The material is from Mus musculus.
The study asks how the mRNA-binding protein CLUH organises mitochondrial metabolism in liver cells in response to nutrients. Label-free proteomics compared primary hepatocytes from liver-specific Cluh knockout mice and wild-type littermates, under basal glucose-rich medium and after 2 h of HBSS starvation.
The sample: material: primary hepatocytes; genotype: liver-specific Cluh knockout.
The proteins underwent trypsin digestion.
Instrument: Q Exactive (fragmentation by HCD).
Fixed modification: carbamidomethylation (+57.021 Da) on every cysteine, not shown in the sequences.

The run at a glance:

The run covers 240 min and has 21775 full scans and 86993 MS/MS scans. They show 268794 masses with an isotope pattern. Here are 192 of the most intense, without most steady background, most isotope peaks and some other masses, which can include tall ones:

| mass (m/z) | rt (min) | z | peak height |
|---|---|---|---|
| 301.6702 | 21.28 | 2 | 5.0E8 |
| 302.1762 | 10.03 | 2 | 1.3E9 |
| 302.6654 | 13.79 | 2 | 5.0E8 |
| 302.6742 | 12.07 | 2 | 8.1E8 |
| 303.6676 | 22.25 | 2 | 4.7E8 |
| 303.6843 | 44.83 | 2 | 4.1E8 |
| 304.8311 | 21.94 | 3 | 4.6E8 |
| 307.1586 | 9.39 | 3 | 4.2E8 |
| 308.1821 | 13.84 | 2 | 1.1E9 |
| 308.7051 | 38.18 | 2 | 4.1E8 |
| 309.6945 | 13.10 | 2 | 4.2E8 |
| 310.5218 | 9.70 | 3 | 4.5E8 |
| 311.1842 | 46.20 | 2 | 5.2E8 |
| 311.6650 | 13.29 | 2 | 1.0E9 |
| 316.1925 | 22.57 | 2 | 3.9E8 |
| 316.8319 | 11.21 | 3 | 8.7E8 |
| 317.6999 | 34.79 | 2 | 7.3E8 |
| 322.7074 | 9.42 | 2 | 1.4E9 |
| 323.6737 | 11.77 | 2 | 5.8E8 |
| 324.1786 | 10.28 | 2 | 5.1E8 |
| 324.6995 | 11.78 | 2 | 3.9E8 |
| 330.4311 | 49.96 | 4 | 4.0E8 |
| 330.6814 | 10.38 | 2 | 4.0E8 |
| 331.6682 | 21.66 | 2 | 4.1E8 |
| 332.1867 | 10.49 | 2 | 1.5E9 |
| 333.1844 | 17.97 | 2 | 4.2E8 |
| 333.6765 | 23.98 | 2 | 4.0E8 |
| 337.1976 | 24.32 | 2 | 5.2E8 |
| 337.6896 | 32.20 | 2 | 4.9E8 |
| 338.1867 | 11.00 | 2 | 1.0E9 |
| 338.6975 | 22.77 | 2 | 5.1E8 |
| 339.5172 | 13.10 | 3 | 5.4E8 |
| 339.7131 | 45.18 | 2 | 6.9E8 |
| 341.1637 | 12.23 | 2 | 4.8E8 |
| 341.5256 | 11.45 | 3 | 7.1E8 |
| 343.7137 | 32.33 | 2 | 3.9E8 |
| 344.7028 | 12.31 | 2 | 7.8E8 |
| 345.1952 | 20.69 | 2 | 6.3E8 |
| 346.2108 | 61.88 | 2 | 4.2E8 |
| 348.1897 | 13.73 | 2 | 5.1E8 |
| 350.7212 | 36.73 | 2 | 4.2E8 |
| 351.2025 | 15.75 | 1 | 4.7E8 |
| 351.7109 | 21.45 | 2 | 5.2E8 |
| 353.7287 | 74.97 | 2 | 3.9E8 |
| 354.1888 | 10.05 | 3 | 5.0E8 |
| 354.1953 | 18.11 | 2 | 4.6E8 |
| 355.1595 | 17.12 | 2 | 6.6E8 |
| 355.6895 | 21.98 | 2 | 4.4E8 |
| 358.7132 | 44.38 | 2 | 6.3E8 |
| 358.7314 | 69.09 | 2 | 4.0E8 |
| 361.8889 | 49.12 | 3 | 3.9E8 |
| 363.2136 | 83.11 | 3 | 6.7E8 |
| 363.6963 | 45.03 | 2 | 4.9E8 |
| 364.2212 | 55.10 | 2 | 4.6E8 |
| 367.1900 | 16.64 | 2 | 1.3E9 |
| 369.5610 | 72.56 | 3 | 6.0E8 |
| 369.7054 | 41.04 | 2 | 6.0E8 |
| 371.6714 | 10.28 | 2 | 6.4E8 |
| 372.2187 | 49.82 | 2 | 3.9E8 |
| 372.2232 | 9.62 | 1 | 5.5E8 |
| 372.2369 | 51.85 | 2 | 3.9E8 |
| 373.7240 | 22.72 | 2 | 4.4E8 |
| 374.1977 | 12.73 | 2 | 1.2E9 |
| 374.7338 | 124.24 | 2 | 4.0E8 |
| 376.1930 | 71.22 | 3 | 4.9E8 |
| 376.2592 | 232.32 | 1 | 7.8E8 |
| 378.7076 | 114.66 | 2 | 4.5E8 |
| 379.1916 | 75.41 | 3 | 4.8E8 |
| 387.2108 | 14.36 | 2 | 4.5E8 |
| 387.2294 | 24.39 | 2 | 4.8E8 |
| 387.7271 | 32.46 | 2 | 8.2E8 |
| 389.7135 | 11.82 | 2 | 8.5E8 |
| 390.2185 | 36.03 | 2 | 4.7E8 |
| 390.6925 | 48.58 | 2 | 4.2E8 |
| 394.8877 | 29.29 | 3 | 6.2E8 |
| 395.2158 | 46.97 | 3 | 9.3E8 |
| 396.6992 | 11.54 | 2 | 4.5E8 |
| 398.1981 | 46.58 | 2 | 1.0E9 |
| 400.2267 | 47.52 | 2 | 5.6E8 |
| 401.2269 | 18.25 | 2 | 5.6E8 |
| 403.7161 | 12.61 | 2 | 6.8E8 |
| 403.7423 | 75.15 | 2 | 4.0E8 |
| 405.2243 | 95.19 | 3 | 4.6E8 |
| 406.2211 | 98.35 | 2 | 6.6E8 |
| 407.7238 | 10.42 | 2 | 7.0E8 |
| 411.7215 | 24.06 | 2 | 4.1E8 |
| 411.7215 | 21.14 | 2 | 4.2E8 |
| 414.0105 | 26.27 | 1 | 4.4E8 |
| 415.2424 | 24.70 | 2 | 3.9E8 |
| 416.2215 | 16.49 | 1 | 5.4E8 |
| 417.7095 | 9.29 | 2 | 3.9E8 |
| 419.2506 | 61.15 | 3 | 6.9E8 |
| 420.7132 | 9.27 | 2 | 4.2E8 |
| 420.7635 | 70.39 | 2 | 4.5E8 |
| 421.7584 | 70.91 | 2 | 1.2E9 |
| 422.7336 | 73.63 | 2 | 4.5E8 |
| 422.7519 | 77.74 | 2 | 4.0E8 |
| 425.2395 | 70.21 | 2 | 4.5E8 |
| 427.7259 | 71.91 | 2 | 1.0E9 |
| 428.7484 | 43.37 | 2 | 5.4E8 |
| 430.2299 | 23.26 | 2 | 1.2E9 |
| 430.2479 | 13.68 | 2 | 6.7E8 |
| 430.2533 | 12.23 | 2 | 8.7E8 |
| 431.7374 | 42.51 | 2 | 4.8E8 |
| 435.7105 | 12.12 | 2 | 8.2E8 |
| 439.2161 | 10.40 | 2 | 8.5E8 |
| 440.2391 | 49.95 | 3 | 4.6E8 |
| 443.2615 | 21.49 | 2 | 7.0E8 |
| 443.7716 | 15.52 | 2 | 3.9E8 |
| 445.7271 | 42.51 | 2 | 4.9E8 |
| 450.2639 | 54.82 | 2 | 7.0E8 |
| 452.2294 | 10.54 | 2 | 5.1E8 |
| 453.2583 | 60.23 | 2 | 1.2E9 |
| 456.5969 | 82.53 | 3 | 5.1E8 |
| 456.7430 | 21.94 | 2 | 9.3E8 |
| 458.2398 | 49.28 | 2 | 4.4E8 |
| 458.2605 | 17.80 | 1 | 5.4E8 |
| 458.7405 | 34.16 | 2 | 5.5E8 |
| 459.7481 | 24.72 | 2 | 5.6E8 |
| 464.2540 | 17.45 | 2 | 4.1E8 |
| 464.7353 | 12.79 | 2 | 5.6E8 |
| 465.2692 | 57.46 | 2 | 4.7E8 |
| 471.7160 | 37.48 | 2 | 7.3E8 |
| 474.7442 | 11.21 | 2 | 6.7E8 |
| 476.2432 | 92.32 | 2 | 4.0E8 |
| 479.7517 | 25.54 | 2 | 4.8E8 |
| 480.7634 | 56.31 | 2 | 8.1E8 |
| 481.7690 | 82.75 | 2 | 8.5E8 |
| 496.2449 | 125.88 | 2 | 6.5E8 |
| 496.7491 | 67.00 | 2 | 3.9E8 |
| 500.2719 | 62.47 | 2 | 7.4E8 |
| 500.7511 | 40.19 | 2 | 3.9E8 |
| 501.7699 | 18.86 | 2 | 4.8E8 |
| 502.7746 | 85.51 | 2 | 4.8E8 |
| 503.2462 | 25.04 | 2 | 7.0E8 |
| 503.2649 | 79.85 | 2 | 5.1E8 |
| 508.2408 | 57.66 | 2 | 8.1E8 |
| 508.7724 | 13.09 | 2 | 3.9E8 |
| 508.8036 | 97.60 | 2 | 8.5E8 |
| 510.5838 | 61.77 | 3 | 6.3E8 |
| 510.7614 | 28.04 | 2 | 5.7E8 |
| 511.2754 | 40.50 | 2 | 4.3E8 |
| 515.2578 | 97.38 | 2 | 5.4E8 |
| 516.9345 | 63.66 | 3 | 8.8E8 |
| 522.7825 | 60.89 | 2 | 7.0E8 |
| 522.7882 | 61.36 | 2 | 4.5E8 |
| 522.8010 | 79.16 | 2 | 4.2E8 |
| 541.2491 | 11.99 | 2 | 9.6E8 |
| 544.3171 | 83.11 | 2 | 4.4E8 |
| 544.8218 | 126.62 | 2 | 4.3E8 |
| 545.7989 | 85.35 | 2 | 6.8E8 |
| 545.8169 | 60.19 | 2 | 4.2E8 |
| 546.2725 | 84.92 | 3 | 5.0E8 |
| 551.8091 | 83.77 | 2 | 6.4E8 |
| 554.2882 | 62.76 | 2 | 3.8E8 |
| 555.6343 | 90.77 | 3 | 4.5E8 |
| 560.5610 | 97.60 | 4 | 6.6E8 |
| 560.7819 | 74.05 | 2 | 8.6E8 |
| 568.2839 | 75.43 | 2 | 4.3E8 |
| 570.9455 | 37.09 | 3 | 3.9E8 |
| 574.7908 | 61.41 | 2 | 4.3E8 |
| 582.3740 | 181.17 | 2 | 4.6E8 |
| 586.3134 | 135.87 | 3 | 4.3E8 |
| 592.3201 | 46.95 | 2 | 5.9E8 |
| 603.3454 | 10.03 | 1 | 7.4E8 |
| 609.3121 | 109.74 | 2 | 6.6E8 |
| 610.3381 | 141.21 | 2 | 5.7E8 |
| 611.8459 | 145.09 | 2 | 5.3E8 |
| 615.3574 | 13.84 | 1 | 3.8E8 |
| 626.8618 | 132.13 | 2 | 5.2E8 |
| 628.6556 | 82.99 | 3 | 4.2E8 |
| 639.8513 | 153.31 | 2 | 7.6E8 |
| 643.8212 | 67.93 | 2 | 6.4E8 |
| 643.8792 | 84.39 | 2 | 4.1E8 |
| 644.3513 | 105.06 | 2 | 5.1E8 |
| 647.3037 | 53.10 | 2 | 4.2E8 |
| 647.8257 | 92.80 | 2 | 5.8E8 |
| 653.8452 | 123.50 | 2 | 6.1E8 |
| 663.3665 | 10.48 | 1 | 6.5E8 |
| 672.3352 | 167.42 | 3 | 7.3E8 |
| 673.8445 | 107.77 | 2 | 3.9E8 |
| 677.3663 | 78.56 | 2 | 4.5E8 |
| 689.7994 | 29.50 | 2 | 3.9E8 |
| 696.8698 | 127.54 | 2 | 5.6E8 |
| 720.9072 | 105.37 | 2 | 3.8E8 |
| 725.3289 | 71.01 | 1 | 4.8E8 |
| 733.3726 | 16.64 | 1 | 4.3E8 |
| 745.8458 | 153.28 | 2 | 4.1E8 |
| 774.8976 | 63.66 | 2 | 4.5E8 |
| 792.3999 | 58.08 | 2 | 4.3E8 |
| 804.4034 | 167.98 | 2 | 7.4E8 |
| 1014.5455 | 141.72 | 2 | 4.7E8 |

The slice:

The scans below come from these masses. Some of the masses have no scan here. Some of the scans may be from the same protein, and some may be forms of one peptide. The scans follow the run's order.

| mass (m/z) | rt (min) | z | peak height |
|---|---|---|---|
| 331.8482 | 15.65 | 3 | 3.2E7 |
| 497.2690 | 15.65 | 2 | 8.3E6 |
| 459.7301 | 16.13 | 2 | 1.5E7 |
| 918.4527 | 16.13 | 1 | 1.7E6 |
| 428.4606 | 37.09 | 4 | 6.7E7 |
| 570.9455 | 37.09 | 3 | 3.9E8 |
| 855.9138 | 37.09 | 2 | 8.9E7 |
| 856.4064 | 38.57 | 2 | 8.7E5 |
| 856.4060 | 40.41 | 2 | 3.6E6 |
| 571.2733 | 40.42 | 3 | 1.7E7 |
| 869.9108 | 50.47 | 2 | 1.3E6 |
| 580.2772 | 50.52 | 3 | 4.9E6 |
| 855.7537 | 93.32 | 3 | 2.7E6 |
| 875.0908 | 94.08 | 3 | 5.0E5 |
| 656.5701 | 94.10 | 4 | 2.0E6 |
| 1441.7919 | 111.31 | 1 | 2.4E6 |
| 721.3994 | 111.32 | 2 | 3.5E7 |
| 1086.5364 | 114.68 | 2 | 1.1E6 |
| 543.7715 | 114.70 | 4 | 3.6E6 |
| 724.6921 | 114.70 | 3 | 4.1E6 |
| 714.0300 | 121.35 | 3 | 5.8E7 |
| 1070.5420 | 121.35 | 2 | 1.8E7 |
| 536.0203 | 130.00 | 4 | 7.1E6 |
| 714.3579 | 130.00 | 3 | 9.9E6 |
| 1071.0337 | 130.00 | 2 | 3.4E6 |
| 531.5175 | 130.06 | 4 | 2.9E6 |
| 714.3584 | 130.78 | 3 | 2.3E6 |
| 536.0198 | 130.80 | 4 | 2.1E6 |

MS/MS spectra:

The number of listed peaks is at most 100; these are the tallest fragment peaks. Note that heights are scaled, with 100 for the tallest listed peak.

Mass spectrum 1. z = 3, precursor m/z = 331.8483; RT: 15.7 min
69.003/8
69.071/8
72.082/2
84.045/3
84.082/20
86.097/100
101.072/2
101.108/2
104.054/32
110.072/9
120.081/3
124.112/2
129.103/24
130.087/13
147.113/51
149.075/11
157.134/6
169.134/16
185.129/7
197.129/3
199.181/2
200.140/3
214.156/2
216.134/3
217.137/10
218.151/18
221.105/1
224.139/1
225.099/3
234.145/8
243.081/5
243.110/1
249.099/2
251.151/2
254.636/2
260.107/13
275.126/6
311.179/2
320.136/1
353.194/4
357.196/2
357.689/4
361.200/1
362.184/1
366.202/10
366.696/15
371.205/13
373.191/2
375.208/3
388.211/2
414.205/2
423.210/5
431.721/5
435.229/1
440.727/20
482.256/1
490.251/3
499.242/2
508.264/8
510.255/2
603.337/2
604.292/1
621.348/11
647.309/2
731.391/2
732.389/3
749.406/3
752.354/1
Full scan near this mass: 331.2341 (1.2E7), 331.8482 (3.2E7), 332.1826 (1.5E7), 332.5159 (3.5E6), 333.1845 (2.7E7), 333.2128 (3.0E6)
Peptide: IMQLHHSK
Conf.: 99%
Peak identities: {"147.113": "y1 +K", "234.145": "y2 +S", "371.205": "y3 +H", "508.264": "y4 +H", "254.636": "y4 2+", "621.348": "y5 +L", "311.179": "y5 2+", "749.406": "y6 +Q", "375.208": "y6 2+", "440.727": "y7 2+ +M", "373.191": "b3 +IMQ", "129.103": "y1-H2O", "130.087": "y1-NH3", "216.134": "y2-H2O", "353.194": "y3-H2O", "490.251": "y4-H2O", "603.337": "y5-H2O", "731.391": "y6-H2O", "366.202": "y6-H2O 2+", "366.696": "y6-NH3 2+", "431.721": "y7-H2O 2+", "217.137": "a2", "225.099": "internal-HS", "251.151": "internal-LH", "260.107": "internal-MQ", "275.126": "internal-HH", "388.211": "internal-LHH", "84.045": "Imm-Q-NH3", "84.082": "Imm-K-NH3", "86.097": "Imm-L/I", "101.072": "Imm-Q", "101.108": "Imm-K", "104.054": "Imm-M", "110.072": "Imm-H"}

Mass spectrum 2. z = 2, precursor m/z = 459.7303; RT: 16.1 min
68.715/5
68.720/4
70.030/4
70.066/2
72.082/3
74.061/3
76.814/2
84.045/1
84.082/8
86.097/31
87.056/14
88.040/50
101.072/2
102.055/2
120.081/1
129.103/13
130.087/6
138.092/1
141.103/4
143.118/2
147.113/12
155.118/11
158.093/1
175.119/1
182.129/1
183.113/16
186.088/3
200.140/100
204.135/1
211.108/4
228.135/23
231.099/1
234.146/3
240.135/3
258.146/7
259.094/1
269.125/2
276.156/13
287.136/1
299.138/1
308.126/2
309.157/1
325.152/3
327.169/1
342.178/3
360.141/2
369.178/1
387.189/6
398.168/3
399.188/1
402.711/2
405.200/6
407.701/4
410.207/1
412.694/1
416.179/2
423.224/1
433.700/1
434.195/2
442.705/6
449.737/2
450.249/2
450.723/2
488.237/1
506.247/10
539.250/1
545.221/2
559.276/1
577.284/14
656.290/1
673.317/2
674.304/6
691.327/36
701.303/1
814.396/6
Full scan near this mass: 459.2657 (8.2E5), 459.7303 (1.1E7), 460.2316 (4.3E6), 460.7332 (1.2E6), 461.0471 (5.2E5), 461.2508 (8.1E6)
Peptide: NLNATEEK
Conf.: 99%
Peak identities: {"147.113": "y1 +K", "276.156": "y2 +E", "405.200": "y3 +E", "506.247": "y4 +T", "577.284": "y5 +A", "691.327": "y6 +N", "402.711": "y7 2+ +L", "228.135": "b2 +NL", "342.178": "b3 +N", "129.103": "y1-H2O", "130.087": "y1-NH3", "258.146": "y2-H2O", "387.189": "y3-H2O", "488.237": "y4-H2O", "559.276": "y5-H2O", "673.317": "y6-H2O", "674.304": "y6-NH3", "211.108": "b2-NH3", "325.152": "b3-NH3", "87.056": "a1", "200.140": "a2", "450.723": "precursor-H2O 2+", "158.093": "internal-NA-CO", "186.088": "internal-NA", "231.099": "internal-TE", "259.094": "internal-EE", "269.125": "internal-NAT-H2O", "287.136": "internal-NAT", "360.141": "internal-TEE", "416.179": "internal-NATE", "74.061": "Imm-T", "84.045": "Imm-E-H2O", "84.082": "Imm-K-NH3", "86.097": "Imm-L/I", "102.055": "Imm-E"}

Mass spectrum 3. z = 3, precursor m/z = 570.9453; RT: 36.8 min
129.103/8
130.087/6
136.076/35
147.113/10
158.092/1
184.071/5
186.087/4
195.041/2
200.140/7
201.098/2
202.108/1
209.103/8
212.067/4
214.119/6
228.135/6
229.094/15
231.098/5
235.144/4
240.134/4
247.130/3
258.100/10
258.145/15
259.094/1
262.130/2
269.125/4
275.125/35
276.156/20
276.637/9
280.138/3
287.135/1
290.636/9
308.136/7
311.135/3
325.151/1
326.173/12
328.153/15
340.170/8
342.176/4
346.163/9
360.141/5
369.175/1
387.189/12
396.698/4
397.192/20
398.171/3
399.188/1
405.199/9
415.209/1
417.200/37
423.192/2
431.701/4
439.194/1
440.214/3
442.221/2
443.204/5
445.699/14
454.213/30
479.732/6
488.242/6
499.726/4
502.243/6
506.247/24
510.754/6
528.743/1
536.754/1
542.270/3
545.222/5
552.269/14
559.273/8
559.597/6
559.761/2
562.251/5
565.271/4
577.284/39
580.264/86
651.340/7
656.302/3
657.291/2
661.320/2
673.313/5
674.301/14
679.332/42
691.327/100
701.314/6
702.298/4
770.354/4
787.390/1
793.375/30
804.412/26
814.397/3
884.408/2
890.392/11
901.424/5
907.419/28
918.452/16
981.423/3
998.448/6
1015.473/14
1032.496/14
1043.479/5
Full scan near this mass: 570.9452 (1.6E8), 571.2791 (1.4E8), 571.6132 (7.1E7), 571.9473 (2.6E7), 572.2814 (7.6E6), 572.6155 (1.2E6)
Relative to scan 2, the neutral mass is about 792.37 Da heavier. Recurring here: that scan's y1, y2, y3, y4, y5 and y6.
Peptide: HHAAYVNNLNATEEK
Conf.: 99%
Peak identities: {"147.113": "y1 +K", "276.156": "y2 +E", "405.199": "y3 +E", "506.247": "y4 +T", "577.284": "y5 +A", "691.327": "y6 +N", "804.412": "y7 +L", "918.452": "y8 +N", "1032.496": "y9 +N", "787.390": "y14 2+", "275.125": "b2 +HH", "346.163": "b3 +A", "417.200": "b4 +A", "209.103": "b4 2+", "580.264": "b5 +Y", "290.636": "b5 2+", "679.332": "b6 +V", "340.170": "b6 2+", "793.375": "b7 +N", "397.192": "b7 2+", "907.419": "b8 +N", "454.213": "b8 2+", "510.754": "b9 2+ +L", "129.103": "y1-H2O", "130.087": "y1-NH3", "258.145": "y2-H2O", "387.189": "y3-H2O", "559.273": "y5-H2O", "280.138": "y5-H2O 2+", "673.313": "y6-H2O", "674.301": "y6-NH3", "901.424": "y8-NH3", "1015.473": "y9-NH3", "328.153": "b3-H2O", "399.188": "b4-H2O", "562.251": "b5-H2O", "661.320": "b6-H2O", "890.392": "b8-NH3", "445.699": "b8-NH3 2+", "502.243": "b9-NH3 2+", "247.130": "a2", "552.269": "a5", "651.340": "a6", "565.271": "precursor-NH3 3+", "158.092": "internal-NA-CO", "186.087": "internal-NA", "200.140": "internal-NL-CO", "201.098": "internal-NN-CO", "214.119": "internal-VN", "228.135": "internal-NL", "229.094": "internal-NN", "231.098": "internal-TE", "259.094": "internal-EE", "269.125": "internal-NAT-H2O", "287.135": "internal-NAT", "342.176": "internal-NNL", "360.141": "internal-TEE", "443.204": "internal-HAAY", "136.076": "Imm-Y"}

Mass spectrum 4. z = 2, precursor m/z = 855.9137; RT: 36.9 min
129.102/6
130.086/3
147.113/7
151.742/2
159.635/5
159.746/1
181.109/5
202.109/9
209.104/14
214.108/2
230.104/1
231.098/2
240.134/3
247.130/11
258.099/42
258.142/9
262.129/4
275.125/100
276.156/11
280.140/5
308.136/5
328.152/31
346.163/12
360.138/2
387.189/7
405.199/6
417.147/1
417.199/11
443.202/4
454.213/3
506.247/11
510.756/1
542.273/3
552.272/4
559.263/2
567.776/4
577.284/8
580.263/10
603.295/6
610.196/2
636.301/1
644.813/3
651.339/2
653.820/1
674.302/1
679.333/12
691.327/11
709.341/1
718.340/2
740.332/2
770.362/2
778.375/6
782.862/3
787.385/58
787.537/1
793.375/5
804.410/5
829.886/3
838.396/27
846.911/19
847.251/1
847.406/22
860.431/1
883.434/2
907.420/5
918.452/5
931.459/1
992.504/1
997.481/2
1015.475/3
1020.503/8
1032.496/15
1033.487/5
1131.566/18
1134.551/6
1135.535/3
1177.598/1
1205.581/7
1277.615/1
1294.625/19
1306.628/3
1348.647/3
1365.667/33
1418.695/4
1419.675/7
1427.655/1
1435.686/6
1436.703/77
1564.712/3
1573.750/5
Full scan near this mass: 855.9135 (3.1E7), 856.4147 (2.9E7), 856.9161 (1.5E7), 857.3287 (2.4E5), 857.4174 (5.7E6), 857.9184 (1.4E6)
Same neutral mass as scan 3, at another charge and at about the same time. Shared peaks include that scan's y3, y4, y5, y6, y7, y8, y9 and y14 2+.
Peptide: HHAAYVNNLNATEEK
Conf.: 99%
Peak identities: {"147.113": "y1 +K", "276.156": "y2 +E", "405.199": "y3 +E", "506.247": "y4 +T", "577.284": "y5 +A", "691.327": "y6 +N", "804.410": "y7 +L", "918.452": "y8 +N", "1032.496": "y9 +N", "1131.566": "y10 +V", "1294.625": "y11 +Y", "1365.667": "y12 +A", "1436.703": "y13 +A", "1573.750": "y14 +H", "787.385": "y14 2+", "275.125": "b2 +HH", "346.163": "b3 +A", "417.199": "b4 +A", "580.263": "b5 +Y", "679.333": "b6 +V", "793.375": "b7 +N", "907.420": "b8 +N", "454.213": "b8 2+", "1020.503": "b9 +L", "510.756": "b9 2+", "1134.551": "b10 +N", "567.776": "b10 2+", "1205.581": "b11 +A", "603.295": "b11 2+", "1306.628": "b12 +T", "653.820": "b12 2+", "1435.686": "b13 +E", "718.340": "b13 2+", "1564.712": "b14 +E", "782.862": "b14 2+", "129.102": "y1-H2O", "130.086": "y1-NH3", "258.142": "y2-H2O", "387.189": "y3-H2O", "674.302": "y6-NH3", "1015.475": "y9-NH3", "1348.647": "y12-NH3", "1418.695": "y13-H2O", "1419.675": "y13-NH3", "778.375": "y14-H2O 2+", "328.152": "b3-H2O", "644.813": "b12-H2O 2+", "709.341": "b13-H2O 2+", "247.130": "a2", "552.272": "a5", "651.339": "a6", "992.504": "a9", "846.911": "precursor-H2O 2+", "847.406": "precursor-NH3 2+", "181.109": "internal-HA-CO", "209.104": "internal-HA", "231.098": "internal-TE", "280.140": "internal-HAA", "360.138": "internal-TEE", "443.202": "internal-HAAY"}

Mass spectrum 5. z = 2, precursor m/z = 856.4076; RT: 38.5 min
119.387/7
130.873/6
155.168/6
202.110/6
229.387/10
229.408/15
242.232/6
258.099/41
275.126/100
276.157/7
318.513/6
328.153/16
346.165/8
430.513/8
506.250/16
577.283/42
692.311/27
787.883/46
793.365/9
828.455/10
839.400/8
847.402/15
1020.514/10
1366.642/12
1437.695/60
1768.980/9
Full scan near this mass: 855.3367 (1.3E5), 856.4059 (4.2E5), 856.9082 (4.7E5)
Against scan 3, this peptide measures about 0.99 Da heavier. Shared peaks include scan 3's b2, b3, b7, y2, y4 and y5. Moved by the same mass, divided by the ion's charge: that scan's y6 to 692.311, y14 2+ to 787.883.
Peptide: HHAAYVNNLN[+0.9840]ATEEK
Conf.: 98%
Peak identities: {"276.157": "y2 +EK", "506.250": "y4 +TE", "577.283": "y5 +A", "692.311": "y6 +N[+0.9840]", "1366.642": "y12", "1437.695": "y13 +A", "787.883": "y14 2+ +H", "275.126": "b2 +HH", "346.165": "b3 +A", "793.365": "b7", "1020.514": "b9 +NL", "328.153": "b3-H2O", "847.402": "precursor-H2O 2+"}

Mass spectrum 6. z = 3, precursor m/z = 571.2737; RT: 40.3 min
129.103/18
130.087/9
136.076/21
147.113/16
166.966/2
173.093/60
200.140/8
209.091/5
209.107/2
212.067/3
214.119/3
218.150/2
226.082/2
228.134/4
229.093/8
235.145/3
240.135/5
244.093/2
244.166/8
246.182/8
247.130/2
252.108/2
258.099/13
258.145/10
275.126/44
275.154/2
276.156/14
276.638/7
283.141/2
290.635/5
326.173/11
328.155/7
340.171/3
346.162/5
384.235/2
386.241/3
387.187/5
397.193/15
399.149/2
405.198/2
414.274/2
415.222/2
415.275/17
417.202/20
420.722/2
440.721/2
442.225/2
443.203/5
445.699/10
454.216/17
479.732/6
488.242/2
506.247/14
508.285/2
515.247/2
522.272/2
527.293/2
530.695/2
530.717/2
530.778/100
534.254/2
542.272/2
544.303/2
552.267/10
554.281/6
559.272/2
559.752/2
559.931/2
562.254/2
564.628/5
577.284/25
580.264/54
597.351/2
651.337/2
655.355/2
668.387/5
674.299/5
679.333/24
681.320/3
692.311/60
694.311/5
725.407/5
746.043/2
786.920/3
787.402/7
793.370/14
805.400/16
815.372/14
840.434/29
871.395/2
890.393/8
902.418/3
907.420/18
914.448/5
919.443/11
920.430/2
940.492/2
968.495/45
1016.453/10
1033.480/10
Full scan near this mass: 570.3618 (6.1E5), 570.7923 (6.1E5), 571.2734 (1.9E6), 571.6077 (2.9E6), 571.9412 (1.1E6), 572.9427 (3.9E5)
The same neutral mass as scan 5, in a different charge state, but 2 min later. The peaks in common include scan 5's b2, b3, b7, y2, y4, y5 and y6.
Peptide: HHAAYVNNLN[+0.9840]ATEEK
Conf.: 99%
Peak identities: {"147.113": "y1 +K", "276.156": "y2 +E", "405.198": "y3 +E", "506.247": "y4 +T", "577.284": "y5 +A", "692.311": "y6 +N[+0.9840]", "805.400": "y7 +L", "919.443": "y8 +N", "1033.480": "y9 +N", "275.126": "b2 +HH", "346.162": "b3 +A", "417.202": "b4 +A", "209.107": "b4 2+", "580.264": "b5 +Y", "290.635": "b5 2+", "679.333": "b6 +V", "340.171": "b6 2+", "793.370": "b7 +N", "397.193": "b7 2+", "907.420": "b8 +N", "454.216": "b8 2+", "129.103": "y1-H2O", "130.087": "y1-NH3", "258.145": "y2-H2O", "387.187": "y3-H2O", "488.242": "y4-H2O", "559.272": "y5-H2O", "674.299": "y6-H2O", "902.418": "y8-NH3", "1016.453": "y9-NH3", "328.155": "b3-H2O", "562.254": "b5-H2O", "890.393": "b8-NH3", "445.699": "b8-NH3 2+", "559.752": "b10-NH3 2+", "247.130": "a2", "552.267": "a5", "651.337": "a6", "173.093": "internal-AT", "200.140": "internal-NL-CO", "214.119": "internal-VN", "228.134": "internal-NL", "229.093": "internal-NN", "443.203": "internal-HAAY", "136.076": "Imm-Y"}

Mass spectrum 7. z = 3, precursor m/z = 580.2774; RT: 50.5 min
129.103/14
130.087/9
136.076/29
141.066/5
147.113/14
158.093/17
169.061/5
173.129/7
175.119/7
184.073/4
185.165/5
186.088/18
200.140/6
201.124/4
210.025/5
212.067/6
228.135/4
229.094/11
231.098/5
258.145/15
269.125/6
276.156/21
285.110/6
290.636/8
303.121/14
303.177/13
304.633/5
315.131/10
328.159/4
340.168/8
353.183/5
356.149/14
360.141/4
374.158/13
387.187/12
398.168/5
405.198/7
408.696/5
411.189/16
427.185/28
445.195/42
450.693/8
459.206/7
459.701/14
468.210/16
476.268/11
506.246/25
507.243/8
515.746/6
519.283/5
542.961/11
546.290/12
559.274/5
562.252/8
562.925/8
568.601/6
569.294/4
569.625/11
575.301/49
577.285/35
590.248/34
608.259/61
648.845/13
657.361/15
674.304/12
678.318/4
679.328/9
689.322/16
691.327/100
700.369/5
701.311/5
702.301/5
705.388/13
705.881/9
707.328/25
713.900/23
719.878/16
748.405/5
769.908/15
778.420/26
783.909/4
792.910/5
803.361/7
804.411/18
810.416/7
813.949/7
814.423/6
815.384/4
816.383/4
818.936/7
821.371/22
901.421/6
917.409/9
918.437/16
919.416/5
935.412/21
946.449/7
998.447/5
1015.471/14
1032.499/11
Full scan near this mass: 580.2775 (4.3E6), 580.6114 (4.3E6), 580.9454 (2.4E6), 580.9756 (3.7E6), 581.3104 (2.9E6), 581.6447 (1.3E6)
Against scan 3, the neutral mass is about 28.00 Da heavier. Recurring here: scan 3's y1, y2, y3, y4, y5, y6, y7 and y9. Shifted by that mass, divided by the ion's charge: scan 3's b2 to 303.121, b3 to 374.158, b4 to 445.195, b5 to 608.259, b5 2+ to 304.633.
Peptide: [+27.9949]-HHAAYVNNLNATEEK
Conf.: 85%
Peak identities: {"147.113": "y1 +K", "276.156": "y2 +E", "405.198": "y3 +E", "506.246": "y4 +T", "577.285": "y5 +A", "691.327": "y6 +N", "804.411": "y7 +L", "1032.499": "y9 +NN", "303.121": "b2 +[+27.9949]-HH", "374.158": "b3 +A", "445.195": "b4 +A", "608.259": "b5 +Y", "304.633": "b5 2+", "707.328": "b6 +V", "821.371": "b7 +N", "411.189": "b7 2+", "935.412": "b8 +N", "468.210": "b8 2+", "129.103": "y1-H2O", "130.087": "y1-NH3", "258.145": "y2-H2O", "387.187": "y3-H2O", "559.274": "y5-H2O", "674.304": "y6-NH3", "901.421": "y8-NH3", "1015.471": "y9-NH3", "285.110": "b2-H2O", "356.149": "b3-H2O", "427.185": "b4-H2O", "590.248": "b5-H2O", "689.322": "b6-H2O", "803.361": "b7-H2O", "917.409": "b8-H2O", "459.206": "b8-H2O 2+", "459.701": "b8-NH3 2+", "515.746": "b9-H2O 2+", "679.328": "a6", "158.093": "internal-NA-CO", "186.088": "internal-NA", "200.140": "internal-NL-CO", "228.135": "internal-NL", "229.094": "internal-NN", "231.098": "internal-TE", "328.159": "internal-VNN", "360.141": "internal-TEE", "136.076": "Imm-Y"}

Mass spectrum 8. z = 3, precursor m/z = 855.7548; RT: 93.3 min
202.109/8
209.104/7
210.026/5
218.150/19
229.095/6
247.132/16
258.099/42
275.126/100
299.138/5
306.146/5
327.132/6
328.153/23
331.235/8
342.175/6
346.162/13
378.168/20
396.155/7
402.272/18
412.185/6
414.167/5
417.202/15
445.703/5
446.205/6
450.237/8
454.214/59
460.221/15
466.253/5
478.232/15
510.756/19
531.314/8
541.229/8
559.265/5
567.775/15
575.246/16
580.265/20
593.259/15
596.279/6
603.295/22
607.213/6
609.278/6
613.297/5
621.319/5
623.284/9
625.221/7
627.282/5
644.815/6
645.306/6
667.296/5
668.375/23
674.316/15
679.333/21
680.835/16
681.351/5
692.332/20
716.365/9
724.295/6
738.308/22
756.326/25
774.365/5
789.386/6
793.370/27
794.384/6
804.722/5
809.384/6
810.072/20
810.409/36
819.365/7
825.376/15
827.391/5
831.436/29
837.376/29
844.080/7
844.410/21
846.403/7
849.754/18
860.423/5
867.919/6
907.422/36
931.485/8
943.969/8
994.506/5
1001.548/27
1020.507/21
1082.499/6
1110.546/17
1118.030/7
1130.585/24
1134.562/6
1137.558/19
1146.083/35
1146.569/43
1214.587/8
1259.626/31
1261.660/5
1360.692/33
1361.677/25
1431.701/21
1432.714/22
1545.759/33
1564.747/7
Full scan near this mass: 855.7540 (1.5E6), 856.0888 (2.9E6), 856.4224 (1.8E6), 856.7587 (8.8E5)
Compared with scan 3, this peptide measures about 854.43 Da heavier. Shared peaks include scan 3's b4, b4 2+, b5, b6, b7, b8, b8 2+ and b9 2+. Shifted by that mass: scan 3's y1 to 1001.548 (y8 here), y2 to 1130.585 (y9 here), y3 to 1259.626 (y10 here), y4 to 1360.692 (y11 here), y5 to 1431.701 (y12 here).
Peptide: HHAAYVNNLNATEEK[+42.0106]YHEALAK
Conf.: 90%
Peak identities: {"218.150": "y2 +AK", "331.235": "y3 +L", "402.272": "y4 +A", "531.314": "y5 +E", "668.375": "y6 +H", "831.436": "y7 +Y", "1001.548": "y8 +K[+42.0106]", "1130.585": "y9 +E", "1259.626": "y10 +E", "1360.692": "y11 +T", "680.835": "y11 2+", "1431.701": "y12 +A", "716.365": "y12 2+", "1545.759": "y13 +N", "943.969": "y16 2+ +NNL", "1110.546": "y19 2+ +AYV", "1146.083": "y20 2+ +A", "1214.587": "y21 2+ +H", "810.072": "y21 3+", "275.126": "b2 +HH", "346.162": "b3 +A", "417.202": "b4 +A", "209.104": "b4 2+", "580.265": "b5 +Y", "679.333": "b6 +V", "793.370": "b7 +N", "907.422": "b8 +N", "454.214": "b8 2+", "1020.507": "b9 +L", "510.756": "b9 2+", "1134.562": "b10 +N", "567.775": "b10 2+", "603.295": "b11 2+ +A", "867.919": "b15 2+", "1082.499": "b18 2+ +YHE", "1118.030": "b19 2+ +A", "621.319": "y10-H2O 2+", "1137.558": "y20-NH3 2+", "328.153": "b3-H2O", "445.703": "b8-NH3 2+", "559.265": "b10-NH3 2+", "644.815": "b12-H2O 2+", "645.306": "b12-NH3 2+", "247.132": "a2", "849.754": "precursor-H2O 3+", "229.095": "internal-NN", "306.146": "internal-AAY", "810.409": "y21 3+ 13C", "1432.714": "y12 13C"}

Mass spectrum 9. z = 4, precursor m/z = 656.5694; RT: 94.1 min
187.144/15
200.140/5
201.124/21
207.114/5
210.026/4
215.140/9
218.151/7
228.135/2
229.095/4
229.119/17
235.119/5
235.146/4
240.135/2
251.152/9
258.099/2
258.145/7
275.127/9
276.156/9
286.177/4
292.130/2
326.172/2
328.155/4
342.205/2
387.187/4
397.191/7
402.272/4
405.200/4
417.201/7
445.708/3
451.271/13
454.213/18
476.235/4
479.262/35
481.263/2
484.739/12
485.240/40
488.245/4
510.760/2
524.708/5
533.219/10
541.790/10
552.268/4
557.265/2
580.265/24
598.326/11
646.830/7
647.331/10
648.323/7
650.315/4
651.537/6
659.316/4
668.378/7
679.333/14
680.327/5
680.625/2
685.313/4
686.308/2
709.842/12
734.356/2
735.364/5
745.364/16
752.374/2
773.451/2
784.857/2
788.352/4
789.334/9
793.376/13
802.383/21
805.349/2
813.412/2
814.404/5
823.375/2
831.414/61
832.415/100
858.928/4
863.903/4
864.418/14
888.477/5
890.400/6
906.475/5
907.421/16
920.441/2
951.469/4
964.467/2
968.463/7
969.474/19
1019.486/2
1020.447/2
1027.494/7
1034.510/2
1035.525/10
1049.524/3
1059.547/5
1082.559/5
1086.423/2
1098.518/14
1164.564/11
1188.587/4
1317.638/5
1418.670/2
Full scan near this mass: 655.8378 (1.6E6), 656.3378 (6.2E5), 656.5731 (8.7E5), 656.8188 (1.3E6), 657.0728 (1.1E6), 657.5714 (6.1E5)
Compared with scan 8, the neutral mass is about 58.01 Da heavier. Shared peaks include that scan's b6, b7, b8, b8 2+, b9 2+, y2, y4 and y6. Moved by the same mass, divided by the ion's charge: that scan's y8 to 1059.547, y9 to 1188.587, y10 to 1317.638, y11 to 1418.670, y11 2+ to 709.842.
Peptide: HHAAYVNNLNATEEK[+100.0160]YHEALAK
Conf.: 85%
Peak identities: {"218.151": "y2 +AK", "402.272": "y4 +AL", "668.378": "y6 +HE", "1059.547": "y8 +K[+100.0160]Y", "1188.587": "y9 +E", "1317.638": "y10 +E", "659.316": "y10 2+", "1418.670": "y11 +T", "709.842": "y11 2+", "745.364": "y12 2+ +A", "802.383": "y13 2+ +N", "858.928": "y14 2+ +L", "275.127": "b2 +HH", "417.201": "b4 +AA", "580.265": "b5 +Y", "679.333": "b6 +V", "793.376": "b7 +N", "397.191": "b7 2+", "907.421": "b8 +N", "454.213": "b8 2+", "510.760": "b9 2+ +L", "200.140": "y2-H2O", "201.124": "y2-NH3", "814.404": "y7-NH3", "650.315": "y10-H2O 2+", "964.467": "y16-NH3 2+", "328.155": "b3-H2O", "890.400": "b8-NH3", "552.268": "a5"}

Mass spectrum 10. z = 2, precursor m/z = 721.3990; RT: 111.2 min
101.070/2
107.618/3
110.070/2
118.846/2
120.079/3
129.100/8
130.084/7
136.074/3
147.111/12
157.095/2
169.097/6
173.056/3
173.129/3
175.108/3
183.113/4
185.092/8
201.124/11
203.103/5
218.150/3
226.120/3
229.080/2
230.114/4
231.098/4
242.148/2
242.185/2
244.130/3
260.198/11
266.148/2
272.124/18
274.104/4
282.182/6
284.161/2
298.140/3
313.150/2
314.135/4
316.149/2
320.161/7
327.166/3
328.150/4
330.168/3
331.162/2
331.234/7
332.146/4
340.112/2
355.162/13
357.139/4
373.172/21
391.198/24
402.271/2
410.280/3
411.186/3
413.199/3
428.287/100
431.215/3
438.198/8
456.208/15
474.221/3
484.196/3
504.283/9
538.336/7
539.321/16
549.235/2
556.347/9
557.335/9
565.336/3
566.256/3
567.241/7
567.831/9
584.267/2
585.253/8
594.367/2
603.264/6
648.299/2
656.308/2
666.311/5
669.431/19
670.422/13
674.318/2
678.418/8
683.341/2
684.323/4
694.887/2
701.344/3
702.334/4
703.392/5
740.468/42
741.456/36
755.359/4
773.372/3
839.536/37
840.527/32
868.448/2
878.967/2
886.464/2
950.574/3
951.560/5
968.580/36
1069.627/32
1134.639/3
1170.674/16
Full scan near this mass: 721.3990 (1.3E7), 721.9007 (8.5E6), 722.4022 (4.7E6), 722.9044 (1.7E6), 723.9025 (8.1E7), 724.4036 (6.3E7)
Peptide: GDVTTQ[+0.9840]VALQPALK
Conf.: 98%
Peak identities: {"147.111": "y1 +K", "260.198": "y2 +L", "331.234": "y3 +A", "428.287": "y4 +P", "556.347": "y5 +Q", "669.431": "y6 +L", "740.468": "y7 +A", "839.536": "y8 +V", "968.580": "y9 +Q[+0.9840]", "1069.627": "y10 +T", "1170.674": "y11 +T", "173.056": "b2 +GD", "272.124": "b3 +V", "373.172": "b4 +T", "474.221": "b5 +T", "603.264": "b6 +Q[+0.9840]", "702.334": "b7 +V", "773.372": "b8 +A", "130.084": "y1-NH3", "242.185": "y2-H2O", "410.280": "y4-H2O", "539.321": "y5-NH3", "951.560": "y9-NH3", "355.162": "b4-H2O", "456.208": "b5-H2O", "585.253": "b6-H2O", "684.323": "b7-H2O", "755.359": "b8-H2O", "868.448": "b9-H2O", "244.130": "a3", "169.097": "internal-PA", "173.129": "internal-VT-CO", "175.108": "internal-TT-CO", "183.113": "internal-VT-H2O", "185.092": "internal-TT-H2O", "201.124": "internal-VT", "203.103": "internal-TT", "226.120": "internal-QP", "231.098": "internal-TQ[+0.9840]", "242.148": "internal-LQ", "282.182": "internal-PAL", "298.140": "internal-DVT-H2O", "314.135": "internal-TTQ[+0.9840]-H2O", "316.149": "internal-DVT", "330.168": "internal-TQ[+0.9840]V", "332.146": "internal-TTQ[+0.9840]", "431.215": "internal-VTTQ[+0.9840]", "101.070": "Imm-Q"}

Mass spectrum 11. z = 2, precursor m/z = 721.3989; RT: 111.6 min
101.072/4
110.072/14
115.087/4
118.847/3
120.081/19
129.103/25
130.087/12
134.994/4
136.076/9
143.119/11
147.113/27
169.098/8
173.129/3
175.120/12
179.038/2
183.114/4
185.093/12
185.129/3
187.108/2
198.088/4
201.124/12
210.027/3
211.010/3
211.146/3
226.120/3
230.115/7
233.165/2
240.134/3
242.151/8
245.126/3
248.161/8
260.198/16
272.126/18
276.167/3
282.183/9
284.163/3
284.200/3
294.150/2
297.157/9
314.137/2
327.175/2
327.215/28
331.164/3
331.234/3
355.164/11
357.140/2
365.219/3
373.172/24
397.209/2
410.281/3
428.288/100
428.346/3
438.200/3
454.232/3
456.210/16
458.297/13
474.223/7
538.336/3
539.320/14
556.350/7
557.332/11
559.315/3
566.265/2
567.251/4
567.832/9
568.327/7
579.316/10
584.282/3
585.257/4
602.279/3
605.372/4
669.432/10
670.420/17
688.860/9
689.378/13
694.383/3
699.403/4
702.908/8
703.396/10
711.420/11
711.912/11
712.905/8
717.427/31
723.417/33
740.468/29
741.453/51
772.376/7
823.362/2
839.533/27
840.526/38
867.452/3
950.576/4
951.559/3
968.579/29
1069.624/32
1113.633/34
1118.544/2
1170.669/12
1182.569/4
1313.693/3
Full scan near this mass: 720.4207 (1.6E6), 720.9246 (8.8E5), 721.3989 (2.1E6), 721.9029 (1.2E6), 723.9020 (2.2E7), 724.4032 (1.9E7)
Same precursor as scan 10 and at about the same time. A modification may sit on another residue here, which would move the fragments between the two sites. Recurring here: scan 10's b5, y1, y2, y3, y4, y9, y10 and y11.
Peptide: GDVTTQVALQ[+0.9840]PALK
Conf.: 80%
Other possibilities: GDVTTQ[+0.9840]VALQPALK (prob. 5%)
Same sequence; the site is what is uncertain.
Peak identities (first sequence): {"147.113": "y1 +K", "260.198": "y2 +L", "331.234": "y3 +A", "428.288": "y4 +P", "557.332": "y5 +Q[+0.9840]", "670.420": "y6 +L", "741.453": "y7 +A", "840.526": "y8 +V", "968.579": "y9 +Q", "1069.624": "y10 +T", "1170.669": "y11 +T", "272.126": "b3 +GDV", "373.172": "b4 +T", "474.223": "b5 +T", "602.279": "b6 +Q", "772.376": "b8 +VA", "129.103": "y1-H2O", "130.087": "y1-NH3", "951.559": "y9-NH3", "355.164": "b4-H2O", "456.210": "b5-H2O", "585.257": "b6-NH3", "867.452": "b9-H2O", "169.098": "internal-PA", "173.129": "internal-VT-CO", "183.114": "internal-VT-H2O", "185.129": "internal-AL", "201.124": "internal-VT", "230.115": "internal-TQ", "282.183": "internal-PAL", "284.200": "internal-VAL", "331.164": "internal-TTQ", "101.072": "Imm-Q"}

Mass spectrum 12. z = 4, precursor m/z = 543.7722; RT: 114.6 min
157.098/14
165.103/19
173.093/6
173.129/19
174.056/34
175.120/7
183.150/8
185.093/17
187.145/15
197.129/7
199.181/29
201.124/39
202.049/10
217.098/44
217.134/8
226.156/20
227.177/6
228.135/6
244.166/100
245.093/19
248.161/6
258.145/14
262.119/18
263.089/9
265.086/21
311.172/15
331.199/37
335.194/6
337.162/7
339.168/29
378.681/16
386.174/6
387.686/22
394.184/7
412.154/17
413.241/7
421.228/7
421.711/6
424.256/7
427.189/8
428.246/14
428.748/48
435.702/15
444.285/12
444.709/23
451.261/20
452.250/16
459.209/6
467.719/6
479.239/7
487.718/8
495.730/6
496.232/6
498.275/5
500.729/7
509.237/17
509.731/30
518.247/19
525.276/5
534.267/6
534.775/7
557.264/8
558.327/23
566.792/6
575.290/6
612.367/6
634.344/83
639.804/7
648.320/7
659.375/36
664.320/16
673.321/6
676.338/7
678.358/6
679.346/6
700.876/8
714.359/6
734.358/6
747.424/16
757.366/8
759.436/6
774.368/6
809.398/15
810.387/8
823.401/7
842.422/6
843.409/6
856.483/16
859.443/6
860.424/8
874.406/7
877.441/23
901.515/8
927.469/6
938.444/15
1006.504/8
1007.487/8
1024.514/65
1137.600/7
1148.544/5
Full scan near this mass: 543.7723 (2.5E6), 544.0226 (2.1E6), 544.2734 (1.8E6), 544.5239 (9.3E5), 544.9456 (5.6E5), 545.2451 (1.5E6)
Peptide: FNGGGHINHTIFW[+31.9898]TNLSPK
Conf.: 90%
Peak identities: {"244.166": "y2 +PK", "331.199": "y3 +S", "444.285": "y4 +L", "558.327": "y5 +N", "659.375": "y6 +T", "877.441": "y7 +W[+31.9898]", "1024.514": "y8 +F", "1137.600": "y9 +I", "927.469": "y16 2+", "262.119": "b2 +FN", "467.719": "b9 2+", "518.247": "b10 2+ +T", "648.320": "b12 2+ +IF", "226.156": "y2-H2O", "157.098": "y3-H2O 2+", "860.424": "y7-NH3", "1006.504": "y8-H2O", "1007.487": "y8-NH3", "679.346": "y11-H2O 2+", "245.093": "b2-NH3", "459.209": "b9-NH3 2+", "509.237": "b10-H2O 2+", "509.731": "b10-NH3 2+", "639.804": "b12-NH3 2+"}

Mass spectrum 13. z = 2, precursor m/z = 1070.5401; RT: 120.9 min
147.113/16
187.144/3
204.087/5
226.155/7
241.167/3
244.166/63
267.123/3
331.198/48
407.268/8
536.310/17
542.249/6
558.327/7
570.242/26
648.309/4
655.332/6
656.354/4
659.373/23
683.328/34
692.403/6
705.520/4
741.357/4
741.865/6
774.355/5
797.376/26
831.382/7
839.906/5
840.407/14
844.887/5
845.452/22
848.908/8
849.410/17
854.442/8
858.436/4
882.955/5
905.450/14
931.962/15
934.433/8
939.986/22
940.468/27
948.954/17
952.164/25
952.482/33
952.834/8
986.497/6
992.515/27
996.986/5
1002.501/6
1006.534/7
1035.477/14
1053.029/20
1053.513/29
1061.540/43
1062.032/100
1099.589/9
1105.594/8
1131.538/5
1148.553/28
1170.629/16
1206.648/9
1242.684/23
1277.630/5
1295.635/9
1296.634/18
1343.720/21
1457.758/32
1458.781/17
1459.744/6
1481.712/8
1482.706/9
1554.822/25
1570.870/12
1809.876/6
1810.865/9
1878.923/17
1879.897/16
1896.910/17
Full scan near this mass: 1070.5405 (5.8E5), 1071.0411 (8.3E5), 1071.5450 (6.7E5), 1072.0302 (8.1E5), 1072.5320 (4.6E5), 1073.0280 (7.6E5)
Relative to scan 12, the neutral mass is about 31.99 Da lighter. Recurring here: scan 12's b12 2+, y2, y3, y5 and y6. Shifted by that mass: that scan's y7 to 845.452, y8 to 992.515, y9 to 1105.594.
Peptide: FNGGGHINHTIFWTNLSPK
Conf.: 99%
Peak identities: {"147.113": "y1 +K", "244.166": "y2 +P", "331.198": "y3 +S", "558.327": "y5 +NL", "659.373": "y6 +T", "845.452": "y7 +W", "992.515": "y8 +F", "1105.594": "y9 +I", "1206.648": "y10 +T", "1343.720": "y11 +H", "1457.758": "y12 +N", "854.442": "y14 2+ +HI", "882.955": "y15 2+ +G", "939.986": "y17 2+ +GG", "996.986": "y18 2+ +N", "570.242": "b6", "683.328": "b7 +I", "797.376": "b8 +N", "934.433": "b9 +H", "1035.477": "b10 +T", "1148.553": "b11 +I", "1295.635": "b12 +F", "648.309": "b12 2+", "1481.712": "b13 +W", "741.357": "b13 2+", "848.908": "b15 2+ +TN", "1809.876": "b16 +L", "905.450": "b16 2+", "1896.910": "b17 +S", "948.954": "b17 2+", "226.155": "y2-H2O", "1131.538": "b11-NH3", "1277.630": "b12-H2O", "839.906": "b15-H2O 2+", "1878.923": "b17-H2O", "1879.897": "b17-NH3", "542.249": "a6", "655.332": "a7", "1061.540": "precursor-H2O 2+", "1062.032": "precursor-NH3 2+", "741.865": "b13 2+ 13C", "849.410": "b15 2+ 13C", "1482.706": "b13 13C", "1810.865": "b16 13C"}

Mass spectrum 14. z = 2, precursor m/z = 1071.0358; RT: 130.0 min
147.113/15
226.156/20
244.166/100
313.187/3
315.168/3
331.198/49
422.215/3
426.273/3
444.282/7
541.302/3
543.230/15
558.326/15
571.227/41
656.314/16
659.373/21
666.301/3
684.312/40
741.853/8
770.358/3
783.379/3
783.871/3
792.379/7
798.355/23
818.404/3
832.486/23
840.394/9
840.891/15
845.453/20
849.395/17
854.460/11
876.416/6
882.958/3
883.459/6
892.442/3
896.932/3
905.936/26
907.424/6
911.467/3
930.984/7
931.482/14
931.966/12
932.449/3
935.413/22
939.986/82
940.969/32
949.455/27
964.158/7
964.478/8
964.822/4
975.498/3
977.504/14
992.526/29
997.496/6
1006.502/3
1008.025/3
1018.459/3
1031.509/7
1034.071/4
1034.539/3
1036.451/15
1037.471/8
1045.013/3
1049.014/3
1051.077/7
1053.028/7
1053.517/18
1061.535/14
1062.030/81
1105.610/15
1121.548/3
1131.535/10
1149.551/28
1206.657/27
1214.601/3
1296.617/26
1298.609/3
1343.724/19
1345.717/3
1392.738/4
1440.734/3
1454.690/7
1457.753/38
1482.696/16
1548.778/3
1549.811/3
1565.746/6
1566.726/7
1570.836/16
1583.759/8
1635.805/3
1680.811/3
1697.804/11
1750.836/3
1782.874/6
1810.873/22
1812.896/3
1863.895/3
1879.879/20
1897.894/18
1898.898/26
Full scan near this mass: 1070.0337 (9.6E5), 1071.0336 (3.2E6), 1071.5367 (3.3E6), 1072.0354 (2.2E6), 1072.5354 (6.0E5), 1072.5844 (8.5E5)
Compared with scan 13, this peptide measures about 0.99 Da heavier. Shared peaks include scan 13's y8, y9, y10, y11, y12, y14 2+, y15 2+ and y17 2+. Moved by the same mass: scan 13's b6 to 571.227, b7 to 684.312, b8 to 798.355, b9 to 935.413, b10 to 1036.451.
Peptide: FN[+0.9840]GGGHINHTIFWTNLSPK
Conf.: 99%
Peak identities: {"147.113": "y1 +K", "244.166": "y2 +P", "331.198": "y3 +S", "444.282": "y4 +L", "558.326": "y5 +N", "659.373": "y6 +T", "845.453": "y7 +W", "992.526": "y8 +F", "1105.610": "y9 +I", "1206.657": "y10 +T", "1343.724": "y11 +H", "1457.753": "y12 +N", "1570.836": "y13 +I", "854.460": "y14 2+ +H", "882.958": "y15 2+ +G", "911.467": "y16 2+ +G", "939.986": "y17 2+ +G", "997.496": "y18 2+ +N[+0.9840]", "571.227": "b6", "684.312": "b7 +I", "798.355": "b8 +N", "935.413": "b9 +H", "1036.451": "b10 +T", "1149.551": "b11 +I", "1296.617": "b12 +F", "1482.696": "b13 +W", "741.853": "b13 2+", "1583.759": "b14 +T", "792.379": "b14 2+", "1697.804": "b15 +N", "849.395": "b15 2+", "1810.873": "b16 +L", "905.936": "b16 2+", "1897.894": "b17 +S", "949.455": "b17 2+", "226.156": "y2-H2O", "313.187": "y3-H2O", "426.273": "y4-H2O", "541.302": "y5-NH3", "975.498": "y8-NH3", "1440.734": "y12-NH3", "930.984": "y17-H2O 2+", "931.482": "y17-NH3 2+", "666.301": "b7-H2O", "1018.459": "b10-H2O", "1131.535": "b11-H2O", "1565.746": "b14-H2O", "1566.726": "b14-NH3", "783.379": "b14-H2O 2+", "783.871": "b14-NH3 2+", "840.394": "b15-H2O 2+", "840.891": "b15-NH3 2+", "896.932": "b16-H2O 2+", "1879.879": "b17-H2O", "543.230": "a6", "656.314": "a7", "770.358": "a8", "907.424": "a9", "1121.548": "a11", "1782.874": "a16", "1062.030": "precursor-H2O 2+", "315.168": "internal-NLS", "422.215": "internal-GHIN", "883.459": "y15 2+ 13C", "1898.898": "b17 13C"}

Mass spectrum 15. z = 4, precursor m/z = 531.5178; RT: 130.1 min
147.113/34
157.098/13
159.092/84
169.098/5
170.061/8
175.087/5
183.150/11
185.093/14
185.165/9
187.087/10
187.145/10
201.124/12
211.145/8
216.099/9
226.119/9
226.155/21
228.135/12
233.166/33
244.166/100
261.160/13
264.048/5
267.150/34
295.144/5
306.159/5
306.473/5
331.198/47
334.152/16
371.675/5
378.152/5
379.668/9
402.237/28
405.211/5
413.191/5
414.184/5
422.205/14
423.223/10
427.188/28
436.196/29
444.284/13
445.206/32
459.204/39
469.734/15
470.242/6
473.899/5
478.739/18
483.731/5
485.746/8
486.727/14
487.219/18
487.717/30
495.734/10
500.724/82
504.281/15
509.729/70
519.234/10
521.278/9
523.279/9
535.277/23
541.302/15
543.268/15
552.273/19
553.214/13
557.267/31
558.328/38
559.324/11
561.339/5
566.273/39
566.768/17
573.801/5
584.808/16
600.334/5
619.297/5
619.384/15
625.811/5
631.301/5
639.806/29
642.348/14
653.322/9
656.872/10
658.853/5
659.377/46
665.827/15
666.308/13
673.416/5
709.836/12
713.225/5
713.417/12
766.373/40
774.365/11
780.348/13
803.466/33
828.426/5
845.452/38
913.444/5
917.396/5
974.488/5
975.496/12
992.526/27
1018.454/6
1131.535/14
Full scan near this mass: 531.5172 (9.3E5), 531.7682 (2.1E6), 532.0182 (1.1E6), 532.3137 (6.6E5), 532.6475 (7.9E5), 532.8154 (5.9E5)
Against scan 13, this peptide measures about 17.02 Da lighter. Recurring here: that scan's y1, y2, y3, y5, y6, y7 and y8. Moved by the same mass: that scan's b6 to 553.214, b7 to 666.308, b8 to 780.348, b9 to 917.396, b10 to 1018.454.
Peptide: FN[-17.0265]GGGHINHTIFWTNLSPK
Conf.: 60%
Other possibilities: FNGGGHIN[-17.0265]HTIFWTNLSPK (prob. 10%)
Same sequence; the site is what is uncertain.
Peak identities (first sequence): {"147.113": "y1 +K", "244.166": "y2 +P", "331.198": "y3 +S", "444.284": "y4 +L", "558.328": "y5 +N", "659.377": "y6 +T", "845.452": "y7 +W", "423.223": "y7 2+", "992.526": "y8 +F", "553.214": "b6", "666.308": "b7 +I", "780.348": "b8 +N", "917.396": "b9 +H", "459.204": "b9 2+", "306.473": "b9 3+", "1018.454": "b10 +T", "509.729": "b10 2+", "1131.535": "b11 +I", "566.273": "b11 2+", "639.806": "b12 2+ +F", "226.155": "y2-H2O", "157.098": "y3-H2O 2+", "541.302": "y5-NH3", "642.348": "y6-NH3", "828.426": "y7-NH3", "975.496": "y8-NH3", "500.724": "b10-H2O 2+", "557.267": "b11-H2O 2+", "631.301": "b12-NH3 2+", "774.365": "b14-H2O 2+", "185.093": "internal-SP", "201.124": "internal-LS", "216.099": "internal-TN", "228.135": "internal-IN", "233.166": "internal-IF-CO", "261.160": "internal-IF", "159.092": "Imm-W"}

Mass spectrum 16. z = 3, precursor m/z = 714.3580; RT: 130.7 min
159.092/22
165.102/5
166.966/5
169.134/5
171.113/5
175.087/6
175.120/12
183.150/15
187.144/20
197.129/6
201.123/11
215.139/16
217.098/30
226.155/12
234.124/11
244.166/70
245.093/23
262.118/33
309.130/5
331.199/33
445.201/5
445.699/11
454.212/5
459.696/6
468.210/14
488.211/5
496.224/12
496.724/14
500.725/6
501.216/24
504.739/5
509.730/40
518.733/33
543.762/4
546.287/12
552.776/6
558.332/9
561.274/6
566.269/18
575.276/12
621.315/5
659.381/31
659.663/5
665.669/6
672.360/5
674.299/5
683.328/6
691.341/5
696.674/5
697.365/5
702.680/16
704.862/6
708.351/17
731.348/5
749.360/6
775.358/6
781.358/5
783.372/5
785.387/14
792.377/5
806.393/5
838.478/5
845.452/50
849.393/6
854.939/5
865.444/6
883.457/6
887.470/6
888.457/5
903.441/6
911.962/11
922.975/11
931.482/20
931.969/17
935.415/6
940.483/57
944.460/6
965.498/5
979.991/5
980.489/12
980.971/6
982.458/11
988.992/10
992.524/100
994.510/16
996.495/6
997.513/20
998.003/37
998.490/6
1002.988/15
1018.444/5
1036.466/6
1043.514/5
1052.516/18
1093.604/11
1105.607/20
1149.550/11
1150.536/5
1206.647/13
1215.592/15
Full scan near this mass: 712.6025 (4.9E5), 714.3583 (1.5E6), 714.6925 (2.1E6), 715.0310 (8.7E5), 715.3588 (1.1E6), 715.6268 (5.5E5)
Same neutral mass as scan 14, in a different charge state. A modification may sit on another residue here, which would move the fragments between the two sites. Shared peaks include scan 14's y3, y5, y6, y7, y8, y9, y10 and y18 2+.
Peptide: FNGGGHIN[+0.9840]HTIFWTNLSPK
Conf.: 98%
Peak identities: {"244.166": "y2 +PK", "331.199": "y3 +S", "558.332": "y5 +NL", "659.381": "y6 +T", "845.452": "y7 +W", "992.524": "y8 +F", "1105.607": "y9 +I", "1206.647": "y10 +T", "672.360": "y11 2+ +H", "854.939": "y14 2+ +HIN[+0.9840]", "883.457": "y15 2+ +G", "911.962": "y16 2+ +G", "940.483": "y17 2+ +G", "997.513": "y18 2+ +N", "262.118": "b2 +FN", "683.328": "b7", "935.415": "b9 +N[+0.9840]H", "468.210": "b9 2+", "1036.466": "b10 +T", "518.733": "b10 2+", "1149.550": "b11 +I", "575.276": "b11 2+", "792.377": "b14 2+ +FWT", "849.393": "b15 2+ +N", "226.155": "y2-H2O", "903.441": "y16-NH3 2+", "931.482": "y17-H2O 2+", "931.969": "y17-NH3 2+", "245.093": "b2-NH3", "459.696": "b9-NH3 2+", "1018.444": "b10-H2O", "509.730": "b10-H2O 2+", "566.269": "b11-H2O 2+", "783.372": "b14-H2O 2+", "988.992": "b18-H2O 2+", "234.124": "a2", "708.351": "precursor-H2O 3+", "187.144": "internal-TI-CO", "197.129": "internal-TI-H2O", "201.123": "internal-LS", "215.139": "internal-TI", "309.130": "internal-GGGH", "159.092": "Imm-W"}

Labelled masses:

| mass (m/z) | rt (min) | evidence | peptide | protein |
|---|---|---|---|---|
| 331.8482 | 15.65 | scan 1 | IMQLHHSK | Sod2 |
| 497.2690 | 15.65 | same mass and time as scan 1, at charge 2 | IMQLHHSK | Sod2 |
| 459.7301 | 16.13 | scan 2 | NLNATEEK | Sod2 |
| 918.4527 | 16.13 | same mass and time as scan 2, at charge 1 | NLNATEEK | Sod2 |
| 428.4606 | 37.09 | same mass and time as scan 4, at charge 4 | HHAAYVNNLNATEEK | Sod2 |
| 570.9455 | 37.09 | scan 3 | HHAAYVNNLNATEEK | Sod2 |
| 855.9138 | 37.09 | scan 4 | HHAAYVNNLNATEEK | Sod2 |
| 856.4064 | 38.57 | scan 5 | HHAAYVNNLN[+0.9840]ATEEK | Sod2 |
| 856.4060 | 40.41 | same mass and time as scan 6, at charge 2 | HHAAYVNNLN[+0.9840]ATEEK | Sod2 |
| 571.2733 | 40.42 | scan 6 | HHAAYVNNLN[+0.9840]ATEEK | Sod2 |
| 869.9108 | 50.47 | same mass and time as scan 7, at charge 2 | [+27.9949]-HHAAYVNNLNATEEK | Sod2 |
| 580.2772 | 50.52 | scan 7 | [+27.9949]-HHAAYVNNLNATEEK | Sod2 |
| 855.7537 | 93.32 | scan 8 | HHAAYVNNLNATEEK[+42.0106]YHEALAK | Sod2 |
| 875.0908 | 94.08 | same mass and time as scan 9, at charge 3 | HHAAYVNNLNATEEK[+100.0160]YHEALAK | Sod2 |
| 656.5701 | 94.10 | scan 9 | HHAAYVNNLNATEEK[+100.0160]YHEALAK | Sod2 |
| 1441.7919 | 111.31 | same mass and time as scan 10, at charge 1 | GDVTTQ[+0.9840]VALQPALK | Sod2 |
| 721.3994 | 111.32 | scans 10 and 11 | GDVTTQ[+0.9840]VALQPALK | Sod2 |
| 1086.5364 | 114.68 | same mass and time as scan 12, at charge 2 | FNGGGHINHTIFW[+31.9898]TNLSPK | Sod2 |
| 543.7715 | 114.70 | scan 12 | FNGGGHINHTIFW[+31.9898]TNLSPK | Sod2 |
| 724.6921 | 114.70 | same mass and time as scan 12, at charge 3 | FNGGGHINHTIFW[+31.9898]TNLSPK | Sod2 |
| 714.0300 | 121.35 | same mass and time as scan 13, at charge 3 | FNGGGHINHTIFWTNLSPK | Sod2 |
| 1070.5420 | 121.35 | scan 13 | FNGGGHINHTIFWTNLSPK | Sod2 |
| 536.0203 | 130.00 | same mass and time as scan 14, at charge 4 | FN[+0.9840]GGGHINHTIFWTNLSPK | Sod2 |
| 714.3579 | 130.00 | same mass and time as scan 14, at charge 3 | FN[+0.9840]GGGHINHTIFWTNLSPK | Sod2 |
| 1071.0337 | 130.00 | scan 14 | FN[+0.9840]GGGHINHTIFWTNLSPK | Sod2 |
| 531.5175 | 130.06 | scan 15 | FN[-17.0265]GGGHINHTIFWTNLSPK (uncertain) | Sod2, if the peptide is right |
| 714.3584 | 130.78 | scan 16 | FNGGGHIN[+0.9840]HTIFWTNLSPK | Sod2 |
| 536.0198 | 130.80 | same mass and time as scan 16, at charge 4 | FNGGGHIN[+0.9840]HTIFWTNLSPK | Sod2 |

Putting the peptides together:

- Scans 1, 2, 3, 4, 5, 6, 7, 8, 9, 10, 11, 12, 13, 14 and 16: 6 peptides of Superoxide dismutase [Mn], mitochondrial (Sod2, P09671). These scans cover residues 46-108 of its 222 residues. Scan 15 may belong here too.